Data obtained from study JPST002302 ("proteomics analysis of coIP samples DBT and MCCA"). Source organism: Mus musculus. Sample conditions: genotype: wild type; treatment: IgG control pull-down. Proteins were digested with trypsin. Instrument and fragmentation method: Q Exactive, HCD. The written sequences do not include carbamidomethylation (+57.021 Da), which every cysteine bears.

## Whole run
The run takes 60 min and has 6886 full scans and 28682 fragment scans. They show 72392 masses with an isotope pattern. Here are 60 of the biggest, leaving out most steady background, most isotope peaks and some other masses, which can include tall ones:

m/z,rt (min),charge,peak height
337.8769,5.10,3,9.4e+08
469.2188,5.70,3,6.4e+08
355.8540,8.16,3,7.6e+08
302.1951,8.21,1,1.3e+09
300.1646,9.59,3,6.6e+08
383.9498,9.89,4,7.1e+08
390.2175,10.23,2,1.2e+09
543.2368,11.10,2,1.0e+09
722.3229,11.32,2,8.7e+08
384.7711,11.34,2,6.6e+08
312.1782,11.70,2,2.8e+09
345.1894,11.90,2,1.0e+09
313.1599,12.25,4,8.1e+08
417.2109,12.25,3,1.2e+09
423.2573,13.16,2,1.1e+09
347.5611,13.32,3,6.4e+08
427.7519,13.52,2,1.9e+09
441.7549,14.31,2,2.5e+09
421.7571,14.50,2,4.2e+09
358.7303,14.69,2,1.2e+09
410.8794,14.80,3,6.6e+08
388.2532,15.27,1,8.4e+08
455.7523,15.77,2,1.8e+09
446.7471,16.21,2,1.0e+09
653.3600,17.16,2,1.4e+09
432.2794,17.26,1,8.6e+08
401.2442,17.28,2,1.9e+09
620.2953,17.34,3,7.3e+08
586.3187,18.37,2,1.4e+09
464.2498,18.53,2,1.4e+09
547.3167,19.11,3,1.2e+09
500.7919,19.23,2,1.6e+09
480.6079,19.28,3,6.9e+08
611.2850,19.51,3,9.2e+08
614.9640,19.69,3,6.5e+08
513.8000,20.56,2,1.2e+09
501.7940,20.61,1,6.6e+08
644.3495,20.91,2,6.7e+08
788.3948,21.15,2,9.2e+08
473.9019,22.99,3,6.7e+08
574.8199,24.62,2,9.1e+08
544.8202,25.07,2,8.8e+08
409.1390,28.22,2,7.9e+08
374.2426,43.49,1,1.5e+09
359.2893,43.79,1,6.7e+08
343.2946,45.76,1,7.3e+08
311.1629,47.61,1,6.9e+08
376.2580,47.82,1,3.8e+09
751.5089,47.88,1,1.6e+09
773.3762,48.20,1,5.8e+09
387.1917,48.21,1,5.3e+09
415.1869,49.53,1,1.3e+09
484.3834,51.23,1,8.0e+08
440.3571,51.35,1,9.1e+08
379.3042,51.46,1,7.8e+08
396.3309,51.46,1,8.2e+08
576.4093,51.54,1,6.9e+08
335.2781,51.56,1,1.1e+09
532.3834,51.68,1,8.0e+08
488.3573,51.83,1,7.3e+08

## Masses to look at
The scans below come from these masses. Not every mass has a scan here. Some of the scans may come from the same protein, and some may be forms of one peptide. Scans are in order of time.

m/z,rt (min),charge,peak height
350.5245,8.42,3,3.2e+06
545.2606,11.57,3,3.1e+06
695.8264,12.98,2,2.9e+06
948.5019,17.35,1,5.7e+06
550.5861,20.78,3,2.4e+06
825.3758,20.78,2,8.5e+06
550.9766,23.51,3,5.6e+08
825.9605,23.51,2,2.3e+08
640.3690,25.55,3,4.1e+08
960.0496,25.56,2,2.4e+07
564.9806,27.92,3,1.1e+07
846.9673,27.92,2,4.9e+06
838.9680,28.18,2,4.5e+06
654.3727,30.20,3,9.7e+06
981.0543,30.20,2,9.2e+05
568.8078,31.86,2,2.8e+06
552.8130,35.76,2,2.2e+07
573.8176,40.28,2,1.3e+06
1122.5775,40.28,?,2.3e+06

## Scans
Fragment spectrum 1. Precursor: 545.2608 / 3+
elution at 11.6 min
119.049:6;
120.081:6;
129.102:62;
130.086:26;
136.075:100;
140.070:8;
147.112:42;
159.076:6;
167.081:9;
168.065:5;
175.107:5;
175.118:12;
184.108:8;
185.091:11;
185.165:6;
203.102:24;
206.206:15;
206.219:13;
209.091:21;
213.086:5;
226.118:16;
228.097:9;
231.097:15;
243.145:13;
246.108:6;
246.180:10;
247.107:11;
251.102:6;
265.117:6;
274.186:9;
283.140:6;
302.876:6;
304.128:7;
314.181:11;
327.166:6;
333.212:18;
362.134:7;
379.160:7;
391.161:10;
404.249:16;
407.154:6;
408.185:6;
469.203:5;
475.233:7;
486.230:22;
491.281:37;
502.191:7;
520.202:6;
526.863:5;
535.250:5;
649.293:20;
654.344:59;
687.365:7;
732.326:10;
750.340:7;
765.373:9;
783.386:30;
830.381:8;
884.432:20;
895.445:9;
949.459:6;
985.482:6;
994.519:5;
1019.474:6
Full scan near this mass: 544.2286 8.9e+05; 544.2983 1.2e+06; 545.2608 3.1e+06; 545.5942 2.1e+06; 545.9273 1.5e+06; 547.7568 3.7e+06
Ions assigned: 147.112 [y1+], 246.180 [y2+], 333.212 [y3+], 404.249 [y4+], 491.281 [y5+], 654.344 [y6+], 783.386 [y7+], 884.432 [y8+], 985.482 [y9+], 243.145 [b2+], 314.181 [b3+], 486.230 [b5+], 649.293 [b6+], 750.340 [b7+], 129.102 [y1-H2O+], 130.086 [y1-NH3+], 765.373 [y7-H2O+], 226.118 [b2-NH3+], 469.203 [b5-NH3+], 732.326 [b7-H2O+], 159.076 [internal SA], 175.107 [internal TT-CO], 185.091 [internal TT-H2O], 203.102 [internal TT], 213.086 [internal TE-H2O], 228.097 [internal SAS-H2O], 231.097 [internal TE], 246.108 [internal SAS], 247.107 [internal YT-H2O], 251.102 [internal YS], 265.117 [internal YT], 407.154 [internal AN(+0.98)GY], 136.075 [Imm-Y]
Ranking:
1. NKAN(+0.98)GYTTEYSASVK (0.95)

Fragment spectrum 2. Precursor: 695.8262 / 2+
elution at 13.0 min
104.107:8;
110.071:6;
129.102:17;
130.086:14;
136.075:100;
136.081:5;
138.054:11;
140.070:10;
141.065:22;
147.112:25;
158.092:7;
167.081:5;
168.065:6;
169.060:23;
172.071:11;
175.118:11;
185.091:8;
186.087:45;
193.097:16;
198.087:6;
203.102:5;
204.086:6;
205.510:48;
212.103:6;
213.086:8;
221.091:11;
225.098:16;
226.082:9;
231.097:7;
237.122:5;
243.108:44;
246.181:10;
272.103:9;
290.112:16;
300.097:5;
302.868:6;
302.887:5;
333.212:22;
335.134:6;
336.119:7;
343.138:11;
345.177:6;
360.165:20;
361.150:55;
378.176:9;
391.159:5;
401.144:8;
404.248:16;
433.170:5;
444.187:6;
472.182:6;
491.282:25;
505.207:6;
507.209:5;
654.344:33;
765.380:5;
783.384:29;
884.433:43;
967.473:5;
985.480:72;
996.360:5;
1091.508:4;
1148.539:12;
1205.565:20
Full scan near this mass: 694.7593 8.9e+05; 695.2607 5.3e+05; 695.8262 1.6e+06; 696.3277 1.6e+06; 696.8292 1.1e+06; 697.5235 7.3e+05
Compared with scan 1, this peptide measures about 243.12 Da lighter. The peaks in common include scan 1's y2+, y3+, y4+, y5+, y6+, y7+, y8+ and y9+. Shifted by that mass: scan 1's b5+ to 243.108 (b3+ here).
Ions assigned: 147.112 [y1+], 246.181 [y2+], 333.212 [y3+], 404.248 [y4+], 491.282 [y5+], 654.344 [y6+], 783.384 [y7+], 884.433 [y8+], 985.480 [y9+], 1148.539 [y10+], 1205.565 [y11+], 186.087 [b2+], 243.108 [b3+], 129.102 [y1-H2O+], 130.086 [y1-NH3+], 765.380 [y7-H2O+], 967.473 [y9-H2O+], 169.060 [b2-NH3+], 225.098 [b3-H2O+], 226.082 [b3-NH3+], 158.092 [a2+], 172.071 [internal NG], 185.091 [internal TT-H2O], 193.097 [internal GY-CO], 203.102 [internal TT], 213.086 [internal TE-H2O], 221.091 [internal GY], 231.097 [internal TE], 335.134 [internal NGY], 345.177 [internal SASV], 136.075 [Imm-Y]
Ranking:
1. ANGYTTEYSASVK (0.99)

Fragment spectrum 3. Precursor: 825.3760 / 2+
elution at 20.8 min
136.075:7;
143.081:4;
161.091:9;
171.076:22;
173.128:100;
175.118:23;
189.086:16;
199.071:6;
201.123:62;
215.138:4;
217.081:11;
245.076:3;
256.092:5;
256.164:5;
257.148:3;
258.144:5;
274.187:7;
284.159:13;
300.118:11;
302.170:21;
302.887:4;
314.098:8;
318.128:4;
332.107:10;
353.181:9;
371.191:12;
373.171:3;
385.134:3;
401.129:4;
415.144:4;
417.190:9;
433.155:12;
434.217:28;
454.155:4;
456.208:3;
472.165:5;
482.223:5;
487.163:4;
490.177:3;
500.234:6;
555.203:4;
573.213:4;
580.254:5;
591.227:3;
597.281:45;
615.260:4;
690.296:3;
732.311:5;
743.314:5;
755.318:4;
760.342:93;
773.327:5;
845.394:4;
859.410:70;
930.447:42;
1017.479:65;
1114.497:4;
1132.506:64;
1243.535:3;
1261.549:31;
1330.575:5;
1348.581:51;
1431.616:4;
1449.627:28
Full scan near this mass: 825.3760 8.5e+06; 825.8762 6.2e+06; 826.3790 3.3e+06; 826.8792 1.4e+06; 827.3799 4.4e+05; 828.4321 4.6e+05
Ions assigned: 175.118 [y1+], 274.187 [y2+], 434.217 [y3+], 597.281 [y4+], 760.342 [y5+], 859.410 [y6+], 930.447 [y7+], 1017.479 [y8+], 1132.506 [y9+], 1261.549 [y10+], 1348.581 [y11+], 1449.627 [y12+], 201.123 [b2+], 302.170 [b3+], 417.190 [y3-NH3+], 580.254 [y4-NH3+], 743.314 [y5-NH3+], 1114.497 [y9-H2O+], 1243.535 [y10-H2O+], 1330.575 [y11-H2O+], 1431.616 [y12-H2O+], 284.159 [b3-H2O+], 371.191 [b4-H2O+], 500.234 [b5-H2O+], 615.260 [b6-H2O+], 773.327 [b8-H2O+], 173.128 [a2+], 161.091 [internal TS-CO], 171.076 [internal TS-H2O], 189.086 [internal TS], 199.071 [internal SE-H2O], 215.138 [internal LT], 217.081 [internal SE], 245.076 [internal ED], 258.144 [internal SAV], 300.118 [internal TSE-H2O], 314.098 [internal SED-H2O], 318.128 [internal TSE], 332.107 [internal SED], 373.171 [internal DSAV], 433.155 [internal TSED], 487.163 [internal YYC], 136.075 [Imm-Y]
Ranking:
1. SLTSEDSAVYYCVR (0.99)

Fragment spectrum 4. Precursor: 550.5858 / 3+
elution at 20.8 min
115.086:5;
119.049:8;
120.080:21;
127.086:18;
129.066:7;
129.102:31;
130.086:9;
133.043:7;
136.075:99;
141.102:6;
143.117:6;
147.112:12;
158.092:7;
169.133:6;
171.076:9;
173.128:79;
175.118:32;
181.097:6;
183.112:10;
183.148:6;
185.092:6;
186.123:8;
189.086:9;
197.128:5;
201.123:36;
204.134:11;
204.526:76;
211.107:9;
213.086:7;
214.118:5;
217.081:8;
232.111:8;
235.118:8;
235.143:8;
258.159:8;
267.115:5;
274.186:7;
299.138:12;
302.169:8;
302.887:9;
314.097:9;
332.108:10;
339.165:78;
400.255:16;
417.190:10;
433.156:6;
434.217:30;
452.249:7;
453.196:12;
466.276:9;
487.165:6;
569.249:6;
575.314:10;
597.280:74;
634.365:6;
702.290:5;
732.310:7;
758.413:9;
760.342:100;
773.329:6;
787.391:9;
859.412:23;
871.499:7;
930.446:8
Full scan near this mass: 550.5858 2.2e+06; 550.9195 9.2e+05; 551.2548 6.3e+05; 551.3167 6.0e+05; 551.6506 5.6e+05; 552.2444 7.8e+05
Same neutral mass as scan 3, in a different charge state and at about the same time. The peaks in common include scan 3's b3+, y1+, y2+, y3+, y4+, y5+, y6+ and y7+.
Ions assigned: 175.118 [y1+], 274.186 [y2+], 434.217 [y3+], 597.280 [y4+], 760.342 [y5+], 859.412 [y6+], 930.446 [y7+], 201.123 [b2+], 302.169 [b3+], 158.092 [y1-NH3+], 417.190 [y3-NH3+], 183.112 [b2-H2O+], 702.290 [b7-H2O+], 773.329 [b8-H2O+], 173.128 [a2+], 171.076 [internal TS-H2O], 189.086 [internal TS], 217.081 [internal SE], 314.097 [internal SED-H2O], 332.108 [internal SED], 433.156 [internal TSED], 487.165 [internal YYC], 133.043 [Imm-C(cam)], 136.075 [Imm-Y]
Ranking:
1. SLTSEDSAVYYCVR (0.99)

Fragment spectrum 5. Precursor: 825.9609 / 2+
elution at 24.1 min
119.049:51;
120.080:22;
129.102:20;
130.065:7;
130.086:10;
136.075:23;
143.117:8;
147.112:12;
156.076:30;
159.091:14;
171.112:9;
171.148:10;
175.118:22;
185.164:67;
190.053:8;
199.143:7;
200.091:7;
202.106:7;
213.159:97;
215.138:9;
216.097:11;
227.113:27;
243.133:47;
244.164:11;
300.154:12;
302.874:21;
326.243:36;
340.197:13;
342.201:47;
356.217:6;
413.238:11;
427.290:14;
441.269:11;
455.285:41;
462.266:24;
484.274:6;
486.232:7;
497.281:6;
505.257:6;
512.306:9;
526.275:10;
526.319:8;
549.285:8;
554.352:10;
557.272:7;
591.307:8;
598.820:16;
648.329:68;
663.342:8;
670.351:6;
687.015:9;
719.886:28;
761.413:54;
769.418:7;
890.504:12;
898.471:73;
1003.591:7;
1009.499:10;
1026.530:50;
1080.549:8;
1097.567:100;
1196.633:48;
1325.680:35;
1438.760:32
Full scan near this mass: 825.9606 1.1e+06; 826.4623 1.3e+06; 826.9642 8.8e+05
Ions assigned: 175.118 [y1+], 462.266 [y4+], 591.307 [y5+], 648.329 [y6+], 761.413 [y7+], 898.471 [y8+], 1026.530 [y9+], 1097.567 [y10+], 549.285 [y10++], 1196.633 [y11+], 598.820 [y11++], 1325.680 [y12+], 663.342 [y12++], 1438.760 [y13+], 719.886 [y13++], 769.418 [y14++], 213.159 [b2+], 326.243 [b3+], 455.285 [b4+], 554.352 [b5+], 890.504 [b8+], 1003.591 [b9+], 1009.499 [y9-NH3+], 505.257 [y9-NH3++], 1080.549 [y10-NH3+], 185.164 [a2+], 427.290 [a4+], 143.117 [internal VA-CO], 171.112 [internal VA], 215.138 [internal LE-CO], 243.133 [internal LE], 300.154 [internal EVA], 342.201 [internal VLE], 413.238 [internal LEVA], 441.269 [internal VLEV]
Ranking:
1. LVLEVAQHLGESTVR (0.99)

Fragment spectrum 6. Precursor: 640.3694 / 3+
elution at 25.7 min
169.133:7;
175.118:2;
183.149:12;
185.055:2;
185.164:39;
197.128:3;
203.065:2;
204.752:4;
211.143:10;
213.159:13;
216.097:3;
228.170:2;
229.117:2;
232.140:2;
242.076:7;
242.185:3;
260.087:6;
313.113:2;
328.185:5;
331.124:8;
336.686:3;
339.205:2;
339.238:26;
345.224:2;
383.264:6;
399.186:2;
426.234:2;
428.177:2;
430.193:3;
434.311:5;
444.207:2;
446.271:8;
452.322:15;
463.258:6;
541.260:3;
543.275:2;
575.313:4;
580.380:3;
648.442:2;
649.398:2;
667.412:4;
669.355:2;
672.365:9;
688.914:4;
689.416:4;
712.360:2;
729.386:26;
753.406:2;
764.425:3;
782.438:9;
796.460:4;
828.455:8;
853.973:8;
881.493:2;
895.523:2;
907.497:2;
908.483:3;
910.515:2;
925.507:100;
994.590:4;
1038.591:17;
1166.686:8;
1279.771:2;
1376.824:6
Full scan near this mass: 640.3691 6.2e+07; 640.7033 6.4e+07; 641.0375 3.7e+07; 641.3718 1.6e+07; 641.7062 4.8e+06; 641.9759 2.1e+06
Ions assigned: 175.118 [y1+], 232.140 [y2+], 345.224 [y3+], 446.271 [y4+], 575.313 [y5+], 672.365 [y6+], 336.686 [y6++], 729.386 [y7+], 828.455 [y8+], 925.507 [y9+], 463.258 [y9++], 1038.591 [y10+], 1166.686 [y11+], 1279.771 [y12+], 1376.824 [y13+], 688.914 [y13++], 796.460 [y16++], 853.973 [y17++], 910.515 [y18++], 213.159 [b2+], 328.185 [b3+], 543.275 [b6+], 753.406 [b8+], 994.590 [b10+], 712.360 [y7-NH3+], 907.497 [y9-H2O+], 908.483 [y9-NH3+], 185.164 [a2+], 169.133 [internal PV-CO], 183.149 [internal PI-CO], 185.055 [internal DS-H2O], 197.128 [internal PV], 203.065 [internal DS], 211.143 [internal PI], 216.097 [internal SGA], 229.117 [internal LD], 242.076 [internal DSG-H2O], 242.185 [internal IK], 260.087 [internal DSG], 331.124 [internal DSGA], 339.238 [internal PIK], 452.322 [internal PIKI], 648.442 [internal PIKIPV], 689.416 [y13++ 13C]
Ranking:
1. VLDSGAPIKIPVGPETLGR (0.99)

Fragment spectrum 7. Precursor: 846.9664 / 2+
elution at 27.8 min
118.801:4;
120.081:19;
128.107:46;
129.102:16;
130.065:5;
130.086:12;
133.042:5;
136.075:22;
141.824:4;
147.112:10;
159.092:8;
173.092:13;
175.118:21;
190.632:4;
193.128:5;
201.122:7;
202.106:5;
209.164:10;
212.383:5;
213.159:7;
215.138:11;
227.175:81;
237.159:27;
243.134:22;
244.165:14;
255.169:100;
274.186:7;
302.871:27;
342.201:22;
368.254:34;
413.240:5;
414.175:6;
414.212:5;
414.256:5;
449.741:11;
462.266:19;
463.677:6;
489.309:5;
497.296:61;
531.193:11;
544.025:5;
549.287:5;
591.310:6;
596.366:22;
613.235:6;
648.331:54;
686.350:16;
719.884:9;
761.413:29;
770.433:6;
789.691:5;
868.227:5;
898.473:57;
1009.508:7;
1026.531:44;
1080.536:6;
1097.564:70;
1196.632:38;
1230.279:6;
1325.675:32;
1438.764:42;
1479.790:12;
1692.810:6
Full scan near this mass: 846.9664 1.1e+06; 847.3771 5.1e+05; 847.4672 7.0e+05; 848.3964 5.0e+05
Compared with scan 5, this peptide measures about 42.01 Da heavier. Shared peaks include scan 5's y8+, y9+, y10+, y10++, y11+, y12+, y13+ and y13++. Moved by the same mass: scan 5's b2+ to 255.169, b3+ to 368.254, b4+ to 497.296, b5+ to 596.366.
Ions assigned: 175.118 [y1+], 274.186 [y2+], 462.266 [y4+], 591.310 [y5+], 648.331 [y6+], 761.413 [y7+], 898.473 [y8+], 449.741 [y8++], 1026.531 [y9+], 1097.564 [y10+], 549.287 [y10++], 1196.632 [y11+], 1325.675 [y12+], 1438.764 [y13+], 719.884 [y13++], 255.169 [b2+], 368.254 [b3+], 497.296 [b4+], 596.366 [b5+], 1009.508 [y9-NH3+], 1080.536 [y10-NH3+], 237.159 [b2-H2O+], 128.107 [a1+], 227.175 [a2+], 201.122 [internal TV], 213.159 [internal VL], 215.138 [internal LE-CO], 243.134 [internal LE], 342.201 [internal VLE], 413.240 [internal LEVA]
Ranking:
1. (+42.01)-LVLEVAQHLGESTVR (0.85)

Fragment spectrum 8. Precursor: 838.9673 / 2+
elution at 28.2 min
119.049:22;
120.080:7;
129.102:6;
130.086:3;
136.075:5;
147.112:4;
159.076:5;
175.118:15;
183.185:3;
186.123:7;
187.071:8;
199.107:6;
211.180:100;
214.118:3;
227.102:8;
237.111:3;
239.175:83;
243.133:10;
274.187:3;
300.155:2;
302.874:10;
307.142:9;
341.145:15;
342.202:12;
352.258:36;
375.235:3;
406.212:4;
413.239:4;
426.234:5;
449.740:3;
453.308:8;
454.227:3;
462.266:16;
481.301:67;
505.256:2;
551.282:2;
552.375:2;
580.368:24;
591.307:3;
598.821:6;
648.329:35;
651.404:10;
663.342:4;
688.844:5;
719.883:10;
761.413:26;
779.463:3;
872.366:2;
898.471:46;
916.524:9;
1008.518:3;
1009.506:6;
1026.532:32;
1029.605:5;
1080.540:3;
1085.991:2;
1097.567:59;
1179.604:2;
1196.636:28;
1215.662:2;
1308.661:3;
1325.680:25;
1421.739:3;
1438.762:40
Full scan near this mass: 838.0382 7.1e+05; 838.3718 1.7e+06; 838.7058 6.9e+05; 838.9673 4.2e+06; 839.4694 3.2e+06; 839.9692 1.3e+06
Relative to scan 5, the neutral mass is about 26.01 Da heavier. Recurring here: that scan's y9+, y10+, y11+, y11++, y12+, y12++, y13+ and y13++. Shifted by that mass: scan 5's b2+ to 239.175, b3+ to 352.258, b4+ to 481.301, b5+ to 580.368, b8+ to 916.524.
Ions assigned: 175.118 [y1+], 274.187 [y2+], 375.235 [y3+], 462.266 [y4+], 591.307 [y5+], 648.329 [y6+], 761.413 [y7+], 898.471 [y8+], 449.740 [y8++], 1026.532 [y9+], 1097.567 [y10+], 1196.636 [y11+], 598.821 [y11++], 1325.680 [y12+], 663.342 [y12++], 1438.762 [y13+], 719.883 [y13++], 239.175 [b2+], 352.258 [b3+], 481.301 [b4+], 580.368 [b5+], 651.404 [b6+], 779.463 [b7+], 916.524 [b8+], 1029.605 [b9+], 1215.662 [b11+], 1008.518 [y9-H2O+], 1009.506 [y9-NH3+], 505.256 [y9-NH3++], 1080.540 [y10-NH3+], 1179.604 [y11-NH3+], 1308.661 [y12-NH3+], 1421.739 [y13-NH3+], 211.180 [a2+], 453.308 [a4+], 552.375 [a5+], 159.076 [internal GE-CO], 187.071 [internal GE], 243.133 [internal LE], 300.155 [internal EVA], 342.202 [internal VLE], 413.239 [internal LEVA]
Ranking:
1. (+26.02)-LVLEVAQHLGESTVR (0.90)

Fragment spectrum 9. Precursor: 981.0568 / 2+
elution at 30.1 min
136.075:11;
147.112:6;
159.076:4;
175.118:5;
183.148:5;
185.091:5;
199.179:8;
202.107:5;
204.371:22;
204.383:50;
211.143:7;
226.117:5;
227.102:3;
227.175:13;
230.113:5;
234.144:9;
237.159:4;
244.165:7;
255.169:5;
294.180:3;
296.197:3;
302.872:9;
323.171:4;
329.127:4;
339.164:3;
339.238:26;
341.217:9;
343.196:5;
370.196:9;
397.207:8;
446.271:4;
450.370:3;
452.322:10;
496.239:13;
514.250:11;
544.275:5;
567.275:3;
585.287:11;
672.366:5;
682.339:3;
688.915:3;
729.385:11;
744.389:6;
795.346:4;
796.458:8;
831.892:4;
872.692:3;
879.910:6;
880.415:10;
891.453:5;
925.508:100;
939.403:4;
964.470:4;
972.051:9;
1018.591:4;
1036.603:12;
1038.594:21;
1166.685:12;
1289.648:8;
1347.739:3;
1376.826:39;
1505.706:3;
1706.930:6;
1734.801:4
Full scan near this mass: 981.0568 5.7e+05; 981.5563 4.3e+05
Against scan 6, this peptide measures about 42.01 Da heavier. The peaks in common include that scan's y6+, y7+, y9+, y10+, y11+, y13+, y13++ and y16++. Shifted by that mass: scan 6's b2+ to 255.169, b3+ to 370.196, b6+ to 585.287, b10+ to 1036.603.
Ions assigned: 175.118 [y1+], 446.271 [y4+], 672.366 [y6+], 729.385 [y7+], 925.508 [y9+], 1038.594 [y10+], 1166.685 [y11+], 1376.826 [y13+], 688.915 [y13++], 796.458 [y16++], 1706.930 [y17+], 255.169 [b2+], 370.196 [b3+], 514.250 [b5+], 585.287 [b6+], 682.339 [b7+], 1036.603 [b10+], 237.159 [b2-H2O+], 496.239 [b5-H2O+], 567.275 [b6-H2O+], 1018.591 [b10-H2O+], 227.175 [a2+], 972.051 [parent-H2O++], 183.148 [internal PI-CO], 211.143 [internal PI], 226.117 [internal GAP], 227.102 [internal PE], 339.238 [internal PIK], 452.322 [internal PIKI]
Ranking:
1. (+42.01)-VLDSGAPIKIPVGPETLGR (0.85)

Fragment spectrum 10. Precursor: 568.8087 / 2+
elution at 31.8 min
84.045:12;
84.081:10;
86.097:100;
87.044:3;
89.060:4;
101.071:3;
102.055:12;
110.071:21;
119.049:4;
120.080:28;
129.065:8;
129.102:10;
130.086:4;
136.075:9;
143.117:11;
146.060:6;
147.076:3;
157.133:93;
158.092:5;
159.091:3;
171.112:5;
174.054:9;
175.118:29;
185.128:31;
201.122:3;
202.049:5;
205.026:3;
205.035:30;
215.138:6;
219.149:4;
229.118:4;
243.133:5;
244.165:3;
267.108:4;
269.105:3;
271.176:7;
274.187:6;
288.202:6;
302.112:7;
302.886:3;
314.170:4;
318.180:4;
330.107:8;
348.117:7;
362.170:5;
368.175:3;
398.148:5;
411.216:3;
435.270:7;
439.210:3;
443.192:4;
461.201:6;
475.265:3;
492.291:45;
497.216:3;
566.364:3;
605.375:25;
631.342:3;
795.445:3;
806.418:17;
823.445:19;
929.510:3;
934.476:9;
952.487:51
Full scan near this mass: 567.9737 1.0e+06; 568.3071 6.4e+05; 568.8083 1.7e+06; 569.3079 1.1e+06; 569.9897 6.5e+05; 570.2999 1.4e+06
Ions assigned: 175.118 [y1+], 288.202 [y2+], 435.270 [y3+], 492.291 [y4+], 605.375 [y5+], 823.445 [y6+], 952.487 [y7+], 185.128 [b2+], 314.170 [b3+], 158.092 [y1-NH3+], 271.176 [y2-NH3+], 475.265 [y4-NH3+], 806.418 [y6-NH3+], 934.476 [y7-H2O+], 157.133 [a2+], 143.117 [internal LG-CO], 171.112 [internal LG], 215.138 [internal LE-CO], 243.133 [internal LE], 318.180 [internal LGF], 330.107 [internal EW(+31.99)-H2O], 348.117 [internal EW(+31.99)], 443.192 [internal LEW(+31.99)-H2O], 461.201 [internal LEW(+31.99)], 84.045 [Imm-E-H2O], 86.097 [Imm-L/I], 102.055 [Imm-E], 120.080 [Imm-F], 159.091 [Imm-W]
Ranking:
1. ALEW(+31.99)LGFIR (0.90)

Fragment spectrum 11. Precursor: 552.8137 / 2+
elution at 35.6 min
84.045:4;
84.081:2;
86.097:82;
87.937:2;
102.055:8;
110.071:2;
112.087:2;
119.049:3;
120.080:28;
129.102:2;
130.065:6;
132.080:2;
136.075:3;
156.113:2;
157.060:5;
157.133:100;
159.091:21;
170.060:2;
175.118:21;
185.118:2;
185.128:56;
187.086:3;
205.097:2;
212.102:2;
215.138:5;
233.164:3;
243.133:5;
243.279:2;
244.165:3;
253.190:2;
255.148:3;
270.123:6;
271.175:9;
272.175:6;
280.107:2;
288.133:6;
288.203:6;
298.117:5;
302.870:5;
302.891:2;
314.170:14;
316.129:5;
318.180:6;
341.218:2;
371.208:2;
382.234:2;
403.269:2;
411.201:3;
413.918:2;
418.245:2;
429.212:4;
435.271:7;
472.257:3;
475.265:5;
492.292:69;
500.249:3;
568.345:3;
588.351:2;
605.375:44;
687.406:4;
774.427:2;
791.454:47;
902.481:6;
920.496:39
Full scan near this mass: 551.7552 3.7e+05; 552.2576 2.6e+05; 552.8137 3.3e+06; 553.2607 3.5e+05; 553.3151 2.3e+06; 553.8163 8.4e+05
Relative to scan 10, the neutral mass is about 31.99 Da lighter. Shared peaks include that scan's b2+, b3+, y1+, y2+, y3+, y4+ and y5+. Shifted by that mass: scan 10's y6+ to 791.454, y7+ to 920.496.
Ions assigned: 175.118 [y1+], 288.203 [y2+], 435.271 [y3+], 492.292 [y4+], 605.375 [y5+], 791.454 [y6+], 920.496 [y7+], 185.128 [b2+], 314.170 [b3+], 500.249 [b4+], 271.175 [y2-NH3+], 418.245 [y3-NH3+], 475.265 [y4-NH3+], 588.351 [y5-NH3+], 774.427 [y6-NH3+], 902.481 [y7-H2O+], 157.133 [a2+], 472.257 [a4+], 205.097 [internal GF], 215.138 [internal LE-CO], 243.133 [internal LE], 288.133 [internal EW-CO], 298.117 [internal EW-H2O], 316.129 [internal EW], 318.180 [internal LGF], 411.201 [internal LEW-H2O], 429.212 [internal LEW], 84.045 [Imm-E-H2O], 86.097 [Imm-L/I], 102.055 [Imm-E], 112.087 [Imm-R-NH3], 120.080 [Imm-F], 159.091 [Imm-W]
Ranking:
1. ALEWLGFIR (0.99)

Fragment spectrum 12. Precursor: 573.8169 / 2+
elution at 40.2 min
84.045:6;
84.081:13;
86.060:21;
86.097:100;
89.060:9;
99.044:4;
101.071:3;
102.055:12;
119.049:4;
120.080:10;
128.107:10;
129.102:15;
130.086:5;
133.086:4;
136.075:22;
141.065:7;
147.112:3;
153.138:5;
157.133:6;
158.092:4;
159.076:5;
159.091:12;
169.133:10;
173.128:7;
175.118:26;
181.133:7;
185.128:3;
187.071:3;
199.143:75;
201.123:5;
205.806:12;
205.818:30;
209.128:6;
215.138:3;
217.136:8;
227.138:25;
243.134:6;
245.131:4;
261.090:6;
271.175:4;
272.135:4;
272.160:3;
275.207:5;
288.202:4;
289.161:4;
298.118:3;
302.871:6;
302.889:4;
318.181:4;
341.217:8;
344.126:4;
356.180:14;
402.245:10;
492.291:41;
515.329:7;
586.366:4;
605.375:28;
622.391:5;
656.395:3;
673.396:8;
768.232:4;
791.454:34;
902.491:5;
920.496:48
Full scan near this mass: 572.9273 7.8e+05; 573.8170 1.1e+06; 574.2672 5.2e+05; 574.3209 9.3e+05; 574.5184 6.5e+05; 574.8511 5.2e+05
Relative to scan 11, the neutral mass is about 42.01 Da heavier. Recurring here: that scan's y1+, y2+, y4+, y5+, y6+ and y7+. Shifted by that mass: that scan's b2+ to 227.138, b3+ to 356.180.
Ions assigned: 175.118 [y1+], 288.202 [y2+], 492.291 [y4+], 605.375 [y5+], 791.454 [y6+], 920.496 [y7+], 227.138 [b2+], 356.180 [b3+], 158.092 [y1-NH3+], 271.175 [y2-NH3+], 902.491 [y7-H2O+], 209.128 [b2-H2O+], 86.060 [a1+], 199.143 [a2+], 215.138 [internal LE-CO], 243.134 [internal LE], 318.181 [internal LGF], 84.045 [Imm-E-H2O], 86.097 [Imm-L/I], 102.055 [Imm-E], 120.080 [Imm-F], 159.091 [Imm-W]
Ranking:
1. (+42.01)-ALEWLGFIR (0.80)

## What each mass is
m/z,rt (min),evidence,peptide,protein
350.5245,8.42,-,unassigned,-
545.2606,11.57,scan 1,NKAN(+0.98)GYTTEYSASVK,Igh
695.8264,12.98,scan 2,ANGYTTEYSASVK,Igh
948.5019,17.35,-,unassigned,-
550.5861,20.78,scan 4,SLTSEDSAVYYCVR,a variant or close relative of Igh
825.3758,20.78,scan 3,SLTSEDSAVYYCVR,a variant or close relative of Igh
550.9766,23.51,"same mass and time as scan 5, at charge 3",LVLEVAQHLGESTVR,Atp5f1b
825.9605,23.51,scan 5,LVLEVAQHLGESTVR,Atp5f1b
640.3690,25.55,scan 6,VLDSGAPIKIPVGPETLGR,Atp5f1b
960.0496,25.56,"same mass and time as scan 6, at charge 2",VLDSGAPIKIPVGPETLGR,Atp5f1b
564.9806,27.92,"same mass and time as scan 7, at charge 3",(+42.01)-LVLEVAQHLGESTVR,Atp5f1b
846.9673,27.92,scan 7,(+42.01)-LVLEVAQHLGESTVR,Atp5f1b
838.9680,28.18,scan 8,(+26.02)-LVLEVAQHLGESTVR,Atp5f1b
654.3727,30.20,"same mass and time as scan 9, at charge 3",(+42.01)-VLDSGAPIKIPVGPETLGR,Atp5f1b
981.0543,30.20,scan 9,(+42.01)-VLDSGAPIKIPVGPETLGR,Atp5f1b
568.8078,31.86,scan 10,ALEW(+31.99)LGFIR,Igh
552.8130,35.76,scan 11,ALEWLGFIR,Igh
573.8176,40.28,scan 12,(+42.01)-ALEWLGFIR (uncertain),"Igh, if the peptide is right"
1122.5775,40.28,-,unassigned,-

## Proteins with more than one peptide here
- Scans 1, 2, 3, 4, 10 and 11: 4 peptides of Igh protein (Igh, I6L985) or of its close relatives. Scan 12 may belong here too.
- Scans 5, 6, 7, 8 and 9: 2 peptides of ATP synthase F(1) complex catalytic subunit beta, mitochondrial (Atp5f1b, P56480). These scans cover residues 95-109 and 125-143 of its 529 residues.